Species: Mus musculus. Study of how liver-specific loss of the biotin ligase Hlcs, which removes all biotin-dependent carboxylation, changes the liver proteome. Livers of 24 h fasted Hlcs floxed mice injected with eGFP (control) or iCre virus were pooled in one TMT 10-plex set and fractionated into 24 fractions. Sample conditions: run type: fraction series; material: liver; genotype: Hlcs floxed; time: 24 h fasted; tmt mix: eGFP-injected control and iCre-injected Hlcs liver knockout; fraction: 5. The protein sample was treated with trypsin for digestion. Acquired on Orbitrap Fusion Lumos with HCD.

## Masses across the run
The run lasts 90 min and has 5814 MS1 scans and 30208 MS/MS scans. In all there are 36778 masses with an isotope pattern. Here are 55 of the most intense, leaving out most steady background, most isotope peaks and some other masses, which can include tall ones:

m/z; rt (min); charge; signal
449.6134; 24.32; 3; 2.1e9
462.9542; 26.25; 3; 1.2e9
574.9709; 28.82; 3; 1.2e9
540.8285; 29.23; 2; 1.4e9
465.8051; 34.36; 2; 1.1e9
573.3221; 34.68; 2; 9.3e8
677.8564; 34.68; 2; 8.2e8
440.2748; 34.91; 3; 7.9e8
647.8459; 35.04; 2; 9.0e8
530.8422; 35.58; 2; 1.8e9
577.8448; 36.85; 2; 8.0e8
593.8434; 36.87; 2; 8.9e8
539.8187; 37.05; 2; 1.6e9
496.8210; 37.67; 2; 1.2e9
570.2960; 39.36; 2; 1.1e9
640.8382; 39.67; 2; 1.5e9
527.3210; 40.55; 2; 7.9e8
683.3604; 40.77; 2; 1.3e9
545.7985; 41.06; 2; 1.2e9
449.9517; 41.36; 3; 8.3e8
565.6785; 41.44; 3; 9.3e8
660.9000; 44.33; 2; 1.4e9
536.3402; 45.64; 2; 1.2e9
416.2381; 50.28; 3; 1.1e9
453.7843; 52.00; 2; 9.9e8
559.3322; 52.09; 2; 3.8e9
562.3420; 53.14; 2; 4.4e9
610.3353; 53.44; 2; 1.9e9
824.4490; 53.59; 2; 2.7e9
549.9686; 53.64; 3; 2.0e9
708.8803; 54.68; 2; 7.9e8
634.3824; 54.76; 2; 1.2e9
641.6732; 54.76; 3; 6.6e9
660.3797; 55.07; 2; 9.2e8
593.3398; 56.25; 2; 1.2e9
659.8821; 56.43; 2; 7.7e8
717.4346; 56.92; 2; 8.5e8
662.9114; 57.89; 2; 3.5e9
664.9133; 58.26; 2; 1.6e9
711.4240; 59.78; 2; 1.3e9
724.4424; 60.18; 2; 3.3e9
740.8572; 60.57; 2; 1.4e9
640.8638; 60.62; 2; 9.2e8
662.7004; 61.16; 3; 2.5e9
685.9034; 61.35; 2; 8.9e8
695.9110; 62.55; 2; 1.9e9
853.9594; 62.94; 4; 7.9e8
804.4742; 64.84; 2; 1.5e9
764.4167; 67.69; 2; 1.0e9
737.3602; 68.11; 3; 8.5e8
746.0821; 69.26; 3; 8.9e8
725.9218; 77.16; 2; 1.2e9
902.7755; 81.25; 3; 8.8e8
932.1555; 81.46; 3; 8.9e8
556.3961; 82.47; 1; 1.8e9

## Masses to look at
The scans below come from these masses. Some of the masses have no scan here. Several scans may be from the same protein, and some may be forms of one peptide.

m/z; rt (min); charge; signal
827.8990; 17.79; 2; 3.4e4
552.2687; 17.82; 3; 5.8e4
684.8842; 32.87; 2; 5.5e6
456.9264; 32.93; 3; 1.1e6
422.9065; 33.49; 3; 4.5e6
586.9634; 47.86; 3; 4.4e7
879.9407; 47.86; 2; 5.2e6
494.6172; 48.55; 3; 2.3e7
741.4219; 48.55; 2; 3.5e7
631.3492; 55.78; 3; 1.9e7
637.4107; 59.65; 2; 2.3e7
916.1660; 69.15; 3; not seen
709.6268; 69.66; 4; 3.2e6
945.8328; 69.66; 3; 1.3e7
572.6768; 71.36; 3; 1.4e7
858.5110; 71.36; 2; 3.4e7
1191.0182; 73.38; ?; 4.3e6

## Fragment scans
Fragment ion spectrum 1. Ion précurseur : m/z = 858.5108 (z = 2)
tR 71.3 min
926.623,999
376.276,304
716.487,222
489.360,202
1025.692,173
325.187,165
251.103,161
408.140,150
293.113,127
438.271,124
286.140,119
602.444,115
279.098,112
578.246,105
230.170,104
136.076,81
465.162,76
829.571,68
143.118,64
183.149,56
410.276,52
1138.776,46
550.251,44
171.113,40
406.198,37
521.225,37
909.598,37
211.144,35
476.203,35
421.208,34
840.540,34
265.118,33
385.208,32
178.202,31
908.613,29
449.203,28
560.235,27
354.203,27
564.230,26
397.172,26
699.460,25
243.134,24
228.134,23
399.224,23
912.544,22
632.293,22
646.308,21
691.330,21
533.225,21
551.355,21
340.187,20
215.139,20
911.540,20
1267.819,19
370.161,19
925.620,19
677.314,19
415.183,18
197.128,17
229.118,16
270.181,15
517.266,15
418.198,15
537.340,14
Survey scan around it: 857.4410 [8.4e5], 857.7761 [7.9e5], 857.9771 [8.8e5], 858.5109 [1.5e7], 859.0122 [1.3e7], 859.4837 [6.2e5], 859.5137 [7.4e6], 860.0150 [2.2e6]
Interpreted peaks: 926.623: y(6), 376.276: y(1), 716.487: y(4), 489.360: y(2), 1025.692: y(7), 325.187: internal PIN, 251.103: internal DY-28, 408.140: internal DYE, 293.113: internal YE, 438.271: internal PINL, 286.140: b(3), 602.444: y(3), 279.098: internal DY, 578.246: b(5), 230.170: cleaved tag, 136.076: imm(Y), 829.571: y(5), 143.118: a(2), 183.149: internal PI-28, 1138.776: y(8), 550.251: a(5), 171.113: b(2), 406.198: internal YEI, 521.225: internal IDYE, 909.598: y(6)-17, 211.144: internal PI, 421.208: a(4), 265.118: internal YE-28, 449.203: b(4), 560.235: b(5)-18, 699.460: y(4)-17, 243.134: internal EI, 228.134: internal IN, 691.330: b(6), 551.355: internal PINLI, 215.139: internal EI-28, 1267.819: y(9), 197.128: internal VP, 229.118: internal ID
Likeliest peptide: GIDYEIVPINLIK(+229.16) (confident, 99%)
Source protein: Maleylacetoacetate isomerase (Gstz1, Q9WVL0)

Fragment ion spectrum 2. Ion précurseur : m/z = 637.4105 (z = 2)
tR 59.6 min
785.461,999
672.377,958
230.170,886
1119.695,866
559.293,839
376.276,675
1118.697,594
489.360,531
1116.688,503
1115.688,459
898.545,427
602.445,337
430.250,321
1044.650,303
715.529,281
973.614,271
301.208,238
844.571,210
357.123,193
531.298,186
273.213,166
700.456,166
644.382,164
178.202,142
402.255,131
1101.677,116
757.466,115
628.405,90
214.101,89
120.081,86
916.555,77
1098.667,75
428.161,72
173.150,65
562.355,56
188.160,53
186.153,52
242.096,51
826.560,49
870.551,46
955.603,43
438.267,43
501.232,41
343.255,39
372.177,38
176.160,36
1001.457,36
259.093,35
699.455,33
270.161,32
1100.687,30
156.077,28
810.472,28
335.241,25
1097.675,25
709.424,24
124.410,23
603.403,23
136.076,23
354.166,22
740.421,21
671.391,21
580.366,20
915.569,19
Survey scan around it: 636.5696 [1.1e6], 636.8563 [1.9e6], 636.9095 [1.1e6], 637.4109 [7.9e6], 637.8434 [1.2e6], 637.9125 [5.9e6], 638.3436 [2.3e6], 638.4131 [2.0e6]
Interpreted peaks: 785.461: b(5), 672.377: b(4), 230.170: cleaved tag, 559.293: b(3), 376.276: y(1), 489.360: y(2), 898.545: b(6), 602.445: y(3), 430.250: b(2), 715.529: y(4), 973.614: y(6), 301.208: b(1), 844.571: y(5), 531.298: a(3), 273.213: a(1), 644.382: a(4), 402.255: a(2), 757.466: a(5), 628.405: prec-18^2+, 826.560: y(5)-18, 870.551: a(6), 955.603: y(6)-18, 372.177: internal EEL, 259.093: internal EE, 354.166: internal EEL-18
Likeliest peptide: (+229.16)-AEELILK(+229.16) (tentative, 50%); (+229.16)-AEELLLK(+229.16) (tentative, 50%)
The sequence fits with Ile and with Leu.
Source protein: Acetylcholine receptor subunit epsilon (Chrne, P20782) (or a close relative)

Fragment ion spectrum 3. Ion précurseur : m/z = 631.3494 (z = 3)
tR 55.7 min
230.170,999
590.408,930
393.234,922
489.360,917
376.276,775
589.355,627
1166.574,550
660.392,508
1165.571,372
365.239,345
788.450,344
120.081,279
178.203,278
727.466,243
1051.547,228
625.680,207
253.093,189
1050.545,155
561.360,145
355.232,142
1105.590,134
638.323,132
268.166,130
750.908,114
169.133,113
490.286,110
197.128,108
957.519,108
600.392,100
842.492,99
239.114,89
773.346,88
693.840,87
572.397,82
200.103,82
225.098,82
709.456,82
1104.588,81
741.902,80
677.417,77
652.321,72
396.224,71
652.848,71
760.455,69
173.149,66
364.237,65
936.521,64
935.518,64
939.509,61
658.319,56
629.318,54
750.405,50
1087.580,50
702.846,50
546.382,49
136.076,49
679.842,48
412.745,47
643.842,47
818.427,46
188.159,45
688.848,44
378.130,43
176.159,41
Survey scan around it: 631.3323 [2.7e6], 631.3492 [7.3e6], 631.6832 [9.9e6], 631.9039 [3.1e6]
Interpreted peaks: 230.170: cleaved tag, 590.408: y(3), 393.234: b(1), 489.360: y(2), 376.276: y(1), 589.355: b(3), 660.392: b(4), 1165.571: b(8), 365.239: a(1), 788.450: b(5), 120.081: imm(F), 727.466: y(4), 253.093: internal DH, 1050.545: b(7), 561.360: a(3), 355.232: y(4)-18^2+, 268.166: internal PVA, 169.133: internal PV-28, 490.286: b(2), 197.128: internal PV, 957.519: y(6), 842.492: y(5), 239.114: internal HT, 572.397: y(3)-18, 200.103: internal AQ, 225.098: internal DH-28, 709.456: y(4)-18, 1104.588: y(7), 396.224: internal PVAQ, 760.455: a(5), 364.237: y(4)^2+, 936.521: b(6) 13C, 935.518: b(6), 939.509: y(6)-18, 658.319: internal PVAQFD, 750.405: y(11)^2+, 136.076: imm(Y), 412.745: y(5)-18^2+, 378.130: internal FDD
Likeliest peptide: (+229.16)-YPVAQFDDHTLK(+229.16) (confident, 99%)
Source protein: Plasma protease C1 inhibitor (Serping1, P97290)

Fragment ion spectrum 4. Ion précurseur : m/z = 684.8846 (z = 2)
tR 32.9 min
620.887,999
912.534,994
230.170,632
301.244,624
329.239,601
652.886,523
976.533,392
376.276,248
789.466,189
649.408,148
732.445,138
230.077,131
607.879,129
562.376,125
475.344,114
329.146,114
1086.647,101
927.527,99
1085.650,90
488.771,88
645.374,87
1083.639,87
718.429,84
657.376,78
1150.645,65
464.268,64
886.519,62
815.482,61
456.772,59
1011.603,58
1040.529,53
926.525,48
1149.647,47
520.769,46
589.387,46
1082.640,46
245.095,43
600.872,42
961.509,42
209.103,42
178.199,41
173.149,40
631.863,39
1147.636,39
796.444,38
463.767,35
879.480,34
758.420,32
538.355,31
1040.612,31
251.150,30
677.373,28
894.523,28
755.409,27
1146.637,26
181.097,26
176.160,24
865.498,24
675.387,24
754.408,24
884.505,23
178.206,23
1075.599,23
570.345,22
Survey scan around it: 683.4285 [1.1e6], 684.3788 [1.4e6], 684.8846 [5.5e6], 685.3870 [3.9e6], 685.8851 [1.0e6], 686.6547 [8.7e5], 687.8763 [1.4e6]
Interpreted peaks: 230.170: cleaved tag, 301.244: a(1), 329.239: b(1), 652.886: prec-64^2+, 976.533: y(7)-64, 376.276: y(1), 649.408: y(4), 732.445: y(5)-64, 562.376: y(3), 475.344: y(2), 488.771: y(7)-64^2+, 1040.529: y(7), 520.769: y(7)^2+, 796.444: y(5), 879.480: y(6)-64
Likeliest peptide: (+229.16)-VPM(+15.99)M(+15.99)SSVK(+229.16) (confident, 99%)
Source protein: Plasma protease C1 inhibitor (Serping1, P97290)

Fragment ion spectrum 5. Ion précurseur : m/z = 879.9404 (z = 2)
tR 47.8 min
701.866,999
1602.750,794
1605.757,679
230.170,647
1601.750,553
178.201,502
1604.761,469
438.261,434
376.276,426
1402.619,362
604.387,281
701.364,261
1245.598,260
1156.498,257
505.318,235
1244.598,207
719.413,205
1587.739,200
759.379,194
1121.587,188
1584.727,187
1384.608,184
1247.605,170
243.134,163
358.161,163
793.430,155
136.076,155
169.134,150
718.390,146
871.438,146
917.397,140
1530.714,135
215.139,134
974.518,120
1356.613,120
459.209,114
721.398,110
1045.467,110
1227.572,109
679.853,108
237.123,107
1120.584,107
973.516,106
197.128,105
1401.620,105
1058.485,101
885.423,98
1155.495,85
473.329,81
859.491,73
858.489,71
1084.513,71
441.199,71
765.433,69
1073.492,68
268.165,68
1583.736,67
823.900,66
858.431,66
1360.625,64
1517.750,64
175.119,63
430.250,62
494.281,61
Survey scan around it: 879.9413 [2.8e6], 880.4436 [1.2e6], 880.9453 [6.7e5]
Interpreted peaks: 230.170: cleaved tag, 376.276: y(1), 604.387: y(3), 701.364: y(9)^2+, 505.318: y(2), 719.413: y(4), 243.134: b(2), 358.161: b(3), 136.076: imm(Y), 215.139: a(2), 974.518: y(6)-17 13C, 459.209: b(4), 1120.584: y(7)-17, 973.516: y(6)-17, 1155.495: b(9), 859.491: y(5)-17 13C, 858.489: y(5)-17, 441.199: b(4)-18
Likeliest peptide: LEDTYFDRDVEK(+229.16) (confident, 99%)
Source protein: Hydroxymethylglutaryl-CoA synthase, cytoplasmic (Hmgcs1, Q8JZK9)

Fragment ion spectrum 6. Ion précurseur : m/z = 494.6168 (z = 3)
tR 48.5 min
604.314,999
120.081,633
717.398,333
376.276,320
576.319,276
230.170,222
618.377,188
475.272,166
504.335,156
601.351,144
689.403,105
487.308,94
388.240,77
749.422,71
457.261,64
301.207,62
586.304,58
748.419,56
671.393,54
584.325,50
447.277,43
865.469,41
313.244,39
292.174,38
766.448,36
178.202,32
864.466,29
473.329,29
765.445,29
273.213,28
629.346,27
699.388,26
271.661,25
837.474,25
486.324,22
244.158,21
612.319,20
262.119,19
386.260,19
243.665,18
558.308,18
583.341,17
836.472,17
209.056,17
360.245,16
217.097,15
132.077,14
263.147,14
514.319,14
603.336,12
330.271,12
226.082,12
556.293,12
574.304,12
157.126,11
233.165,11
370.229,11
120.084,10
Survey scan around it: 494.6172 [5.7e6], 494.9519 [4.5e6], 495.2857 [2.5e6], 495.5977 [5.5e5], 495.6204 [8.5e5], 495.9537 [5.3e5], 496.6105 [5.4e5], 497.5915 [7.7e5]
Interpreted peaks: 604.314: b(4), 120.081: imm(F), 717.398: b(5), 376.276: y(1), 576.319: a(4), 230.170: cleaved tag, 618.377: y(3), 475.272: b(3), 504.335: y(2), 601.351: y(3)-17, 689.403: a(5), 487.308: y(2)-17, 388.240: b(2), 457.261: b(3)-18, 301.207: b(1), 586.304: b(4)-18, 748.419: y(4)-17, 447.277: a(3), 864.466: b(6), 765.445: y(4), 273.213: a(1), 699.388: b(5)-18, 486.324: y(2)-18, 244.158: y(2)-17^2+, 262.119: internal FN, 836.472: a(6), 360.245: a(2), 370.229: b(2)-18
Likeliest peptide: (+229.16)-ASSELFNQK(+229.16) (confident, 99%)
Source protein: Hydroxymethylglutaryl-CoA synthase, cytoplasmic (Hmgcs1, Q8JZK9)

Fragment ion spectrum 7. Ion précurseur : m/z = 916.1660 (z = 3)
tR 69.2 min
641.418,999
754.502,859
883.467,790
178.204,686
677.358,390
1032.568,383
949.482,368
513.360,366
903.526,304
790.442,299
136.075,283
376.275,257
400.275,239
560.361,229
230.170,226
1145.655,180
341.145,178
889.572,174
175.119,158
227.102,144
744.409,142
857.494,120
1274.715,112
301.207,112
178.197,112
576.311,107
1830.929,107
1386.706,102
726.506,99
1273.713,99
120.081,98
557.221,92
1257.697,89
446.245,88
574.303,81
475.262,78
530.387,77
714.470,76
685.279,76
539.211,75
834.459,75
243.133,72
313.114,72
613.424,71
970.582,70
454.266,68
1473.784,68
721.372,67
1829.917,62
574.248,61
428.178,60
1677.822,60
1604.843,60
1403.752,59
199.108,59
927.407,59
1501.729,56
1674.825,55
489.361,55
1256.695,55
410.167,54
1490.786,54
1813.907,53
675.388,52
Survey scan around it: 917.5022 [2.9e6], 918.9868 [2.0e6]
Interpreted peaks: 641.418: b(4), 754.502: b(5), 677.358: y(6), 1032.568: y(9), 513.360: b(3), 903.526: y(8), 790.442: y(7), 136.075: imm(Y), 400.275: b(2), 230.170: cleaved tag, 1145.655: y(10), 341.145: internal PEN, 175.119: y(1), 227.102: internal PE, 1274.715: y(11) 13C, 301.207: b(1), 576.311: y(5), 1830.929: y(16) 13C, 726.506: a(5), 1273.713: y(11), 557.221: internal PENSE, 1257.697: b(9), 475.262: y(4), 685.279: internal PENSEQ, 243.133: internal LE, 613.424: a(4), 1473.784: b(11), 1829.917: y(16), 428.178: internal PENS, 199.108: internal PE-28, 1256.695: y(11)-17
Likeliest peptide: (+229.16)-AVLQLYPENSEQLELITTQATR (confident, 99%)
Source protein: 18S rRNA (guanine-N(7))-methyltransferase (Bud23, Q9CY21)

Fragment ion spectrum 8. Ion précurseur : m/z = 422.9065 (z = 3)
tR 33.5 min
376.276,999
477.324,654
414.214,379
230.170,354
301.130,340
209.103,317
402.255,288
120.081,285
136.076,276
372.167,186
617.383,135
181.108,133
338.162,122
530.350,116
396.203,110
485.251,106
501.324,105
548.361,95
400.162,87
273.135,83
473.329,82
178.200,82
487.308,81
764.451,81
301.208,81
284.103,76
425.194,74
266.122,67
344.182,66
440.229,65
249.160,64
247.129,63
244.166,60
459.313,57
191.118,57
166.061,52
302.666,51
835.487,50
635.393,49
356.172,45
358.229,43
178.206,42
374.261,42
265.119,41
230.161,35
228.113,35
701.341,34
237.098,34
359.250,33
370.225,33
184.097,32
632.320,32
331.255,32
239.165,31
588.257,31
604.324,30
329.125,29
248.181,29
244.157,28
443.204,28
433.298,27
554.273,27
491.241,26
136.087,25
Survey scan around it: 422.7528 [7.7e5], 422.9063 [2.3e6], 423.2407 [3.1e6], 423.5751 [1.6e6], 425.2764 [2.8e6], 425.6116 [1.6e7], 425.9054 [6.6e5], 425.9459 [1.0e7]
Interpreted peaks: 376.276: y(1), 477.324: y(2), 414.214: b(3), 230.170: cleaved tag, 301.130: internal YH, 209.103: internal HA, 120.081: imm(F), 136.076: imm(Y), 372.167: internal YHA, 617.383: y(4)-18, 181.108: internal HA-28, 530.350: y(3)-18, 396.203: b(3)-18, 485.251: b(4), 548.361: y(3), 273.135: internal YH-28, 764.451: y(5)-18, 249.160: a(2), 459.313: y(2)-18, 835.487: y(6)-18, 635.393: y(4), 356.172: internal HAF, 230.161: y(2)-18^2+, 701.341: b(6)-18, 359.250: y(1)-17, 632.320: b(5), 239.165: y(2)^2+, 604.324: a(5), 443.204: internal HAFS
Likeliest peptide: LYHAFSATK(+229.16) (confident, 99%)
Source protein: Plasma protease C1 inhibitor (Serping1, P97290)

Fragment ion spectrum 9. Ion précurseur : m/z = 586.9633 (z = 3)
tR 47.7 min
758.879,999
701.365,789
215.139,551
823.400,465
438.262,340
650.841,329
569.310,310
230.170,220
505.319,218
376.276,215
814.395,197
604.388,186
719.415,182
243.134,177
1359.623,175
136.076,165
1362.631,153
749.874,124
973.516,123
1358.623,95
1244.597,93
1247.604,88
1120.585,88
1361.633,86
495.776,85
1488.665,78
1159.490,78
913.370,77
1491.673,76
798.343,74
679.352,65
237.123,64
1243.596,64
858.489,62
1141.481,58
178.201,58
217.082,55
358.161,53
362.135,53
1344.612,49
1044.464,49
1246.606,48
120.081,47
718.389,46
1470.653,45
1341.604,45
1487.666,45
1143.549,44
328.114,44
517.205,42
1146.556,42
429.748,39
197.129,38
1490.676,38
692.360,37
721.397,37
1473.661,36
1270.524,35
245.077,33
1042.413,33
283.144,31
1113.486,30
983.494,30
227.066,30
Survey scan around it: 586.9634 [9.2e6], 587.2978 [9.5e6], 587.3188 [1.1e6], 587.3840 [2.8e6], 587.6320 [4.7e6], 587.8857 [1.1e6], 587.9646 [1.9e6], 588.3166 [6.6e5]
The same neutral mass as scan 5, at another charge and at about the same time. Shared peaks include that scan's b(2), b(3), y(1), y(2), y(3), y(4) and y(9)^2+.
Interpreted peaks: 758.879: y(10)^2+, 701.365: y(9)^2+, 215.139: a(2), 823.400: y(11)^2+, 438.262: y(5)^2+, 650.841: y(8)^2+, 569.310: y(7)^2+, 230.170: cleaved tag, 505.319: y(2), 376.276: y(1), 814.395: y(11)-18^2+, 604.388: y(3), 719.415: y(4), 243.134: b(2), 136.076: imm(Y), 749.874: y(10)-18^2+, 973.516: y(6)-17, 1120.585: y(7)-17, 495.776: y(6)^2+, 858.489: y(5)-17, 217.082: internal DT, 358.161: b(3), 120.081: imm(F), 429.748: y(5)-17^2+, 692.360: y(9)-18^2+, 245.077: internal ED, 227.066: internal ED-18
Likeliest peptide: LEDTYFDRDVEK(+229.16) (confident, 99%)
Source protein: Hydroxymethylglutaryl-CoA synthase, cytoplasmic (Hmgcs1, Q8JZK9)

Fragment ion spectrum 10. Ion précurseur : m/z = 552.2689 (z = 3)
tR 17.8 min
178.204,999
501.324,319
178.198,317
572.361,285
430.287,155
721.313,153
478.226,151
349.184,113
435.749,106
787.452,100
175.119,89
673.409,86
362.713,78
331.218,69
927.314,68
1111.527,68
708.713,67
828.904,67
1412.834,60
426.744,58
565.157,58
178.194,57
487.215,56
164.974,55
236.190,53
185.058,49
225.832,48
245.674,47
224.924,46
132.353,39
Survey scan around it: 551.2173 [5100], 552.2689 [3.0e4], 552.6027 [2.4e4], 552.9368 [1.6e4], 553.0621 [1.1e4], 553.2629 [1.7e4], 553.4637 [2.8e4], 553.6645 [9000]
Interpreted peaks: 501.324: b(3), 572.361: b(4), 430.287: b(2), 721.313: y(6), 478.226: y(4), 349.184: y(3), 787.452: b(6), 175.119: y(1), 673.409: b(5), 331.218: b(1)
Likeliest peptide: (+229.16)-TVAATNM(+15.99)NEESSR (confident, 99%)
Source protein: Kinesin family member 13B (Kif13b, A0A286YCV9)

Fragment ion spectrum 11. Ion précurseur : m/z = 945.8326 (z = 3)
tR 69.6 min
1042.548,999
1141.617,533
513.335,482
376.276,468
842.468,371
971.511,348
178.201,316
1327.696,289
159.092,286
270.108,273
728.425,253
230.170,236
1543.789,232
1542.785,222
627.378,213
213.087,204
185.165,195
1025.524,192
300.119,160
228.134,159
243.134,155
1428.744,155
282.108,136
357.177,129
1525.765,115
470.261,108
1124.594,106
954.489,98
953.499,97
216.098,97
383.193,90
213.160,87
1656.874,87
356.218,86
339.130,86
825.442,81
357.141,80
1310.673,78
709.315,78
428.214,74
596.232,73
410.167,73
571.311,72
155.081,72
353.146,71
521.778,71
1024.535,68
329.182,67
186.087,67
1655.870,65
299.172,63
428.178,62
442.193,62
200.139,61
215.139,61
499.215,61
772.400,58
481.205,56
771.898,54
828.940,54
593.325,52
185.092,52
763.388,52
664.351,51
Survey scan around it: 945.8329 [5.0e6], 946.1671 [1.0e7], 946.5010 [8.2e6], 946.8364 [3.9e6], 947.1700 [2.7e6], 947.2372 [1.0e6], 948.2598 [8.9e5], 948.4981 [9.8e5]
Interpreted peaks: 1042.548: y(7), 1141.617: y(8), 513.335: y(2), 376.276: y(1), 842.468: y(5), 971.511: y(6), 1327.696: y(9), 159.092: imm(W), 270.108: internal GPD, 728.425: y(4), 230.170: cleaved tag, 1543.789: y(11) 13C, 1542.785: y(11), 627.378: y(3), 213.087: internal PD, 185.165: a(2), 1025.524: y(7)-17, 300.119: internal PDS, 228.134: internal NL, 243.134: internal LE, 1428.744: y(10), 282.108: internal PDS-18, 357.177: internal NLE, 1525.765: y(11)-17, 470.261: internal NLEL, 1124.594: y(8)-17, 954.489: y(6)-17, 953.499: y(6)-18, 216.098: internal NT, 383.193: internal LGPD, 213.160: b(2), 1656.874: y(12) 13C, 356.218: internal LEL, 825.442: y(5)-17, 357.141: internal GPDS, 1310.673: y(9)-17, 428.214: internal ANLE, 571.311: y(8)^2+, 155.081: internal GP, 521.778: y(7)^2+, 1024.535: y(7)-18, 329.182: internal INT, 186.087: internal AN, 1655.870: y(12), 299.172: internal ANL, 442.193: internal PDSAA, 200.139: internal NL-28, 215.139: internal LE-28, 772.400: y(11)^2+ 13C, 771.898: y(11)^2+, 185.092: internal PD-28, 763.388: y(11)-17^2+, 664.351: y(9)^2+
Likeliest peptide: VLGPDSAANLELINTWVAENTNHK(+229.16) (confident, 99%)
Source protein: Plasma protease C1 inhibitor (Serping1, P97290)

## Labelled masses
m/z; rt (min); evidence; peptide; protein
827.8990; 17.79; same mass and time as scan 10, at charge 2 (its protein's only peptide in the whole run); (+229.16)-TVAATNM(+15.99)NEESSR; Kif13b (rests on one peptide)
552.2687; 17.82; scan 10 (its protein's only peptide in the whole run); (+229.16)-TVAATNM(+15.99)NEESSR; Kif13b (rests on one peptide)
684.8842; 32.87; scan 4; (+229.16)-VPM(+15.99)M(+15.99)SSVK(+229.16); Serping1
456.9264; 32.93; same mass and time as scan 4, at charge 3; (+229.16)-VPM(+15.99)M(+15.99)SSVK(+229.16); Serping1
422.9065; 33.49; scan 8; LYHAFSATK(+229.16); Serping1
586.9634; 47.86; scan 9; LEDTYFDRDVEK(+229.16); Hmgcs1
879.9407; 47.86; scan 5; LEDTYFDRDVEK(+229.16); Hmgcs1
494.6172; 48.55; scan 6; (+229.16)-ASSELFNQK(+229.16); Hmgcs1
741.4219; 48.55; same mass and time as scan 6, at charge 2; (+229.16)-ASSELFNQK(+229.16); Hmgcs1
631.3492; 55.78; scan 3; (+229.16)-YPVAQFDDHTLK(+229.16); Serping1
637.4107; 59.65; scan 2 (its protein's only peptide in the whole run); (+229.16)-AEELILK(+229.16) (I or L uncertain); Chrne (or a close relative) (rests on one peptide)
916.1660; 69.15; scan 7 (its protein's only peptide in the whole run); (+229.16)-AVLQLYPENSEQLELITTQATR; Bud23 (rests on one peptide)
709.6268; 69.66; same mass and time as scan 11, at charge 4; VLGPDSAANLELINTWVAENTNHK(+229.16); Serping1
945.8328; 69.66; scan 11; VLGPDSAANLELINTWVAENTNHK(+229.16); Serping1
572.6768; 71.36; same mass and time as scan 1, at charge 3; GIDYEIVPINLIK(+229.16); Gstz1
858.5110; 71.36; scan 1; GIDYEIVPINLIK(+229.16); Gstz1
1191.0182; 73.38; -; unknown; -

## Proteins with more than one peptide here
- Scans 3, 4, 8 and 11: 4 peptides of Plasma protease C1 inhibitor (Serping1, P97290). These scans cover residues 158-166, 255-278 and 326-345 of its 504 residues.
- Scans 5, 6 and 9: 2 peptides of Hydroxymethylglutaryl-CoA synthase, cytoplasmic (Hmgcs1, Q8JZK9). These scans cover residues 306-317 and 322-330 of its 520 residues.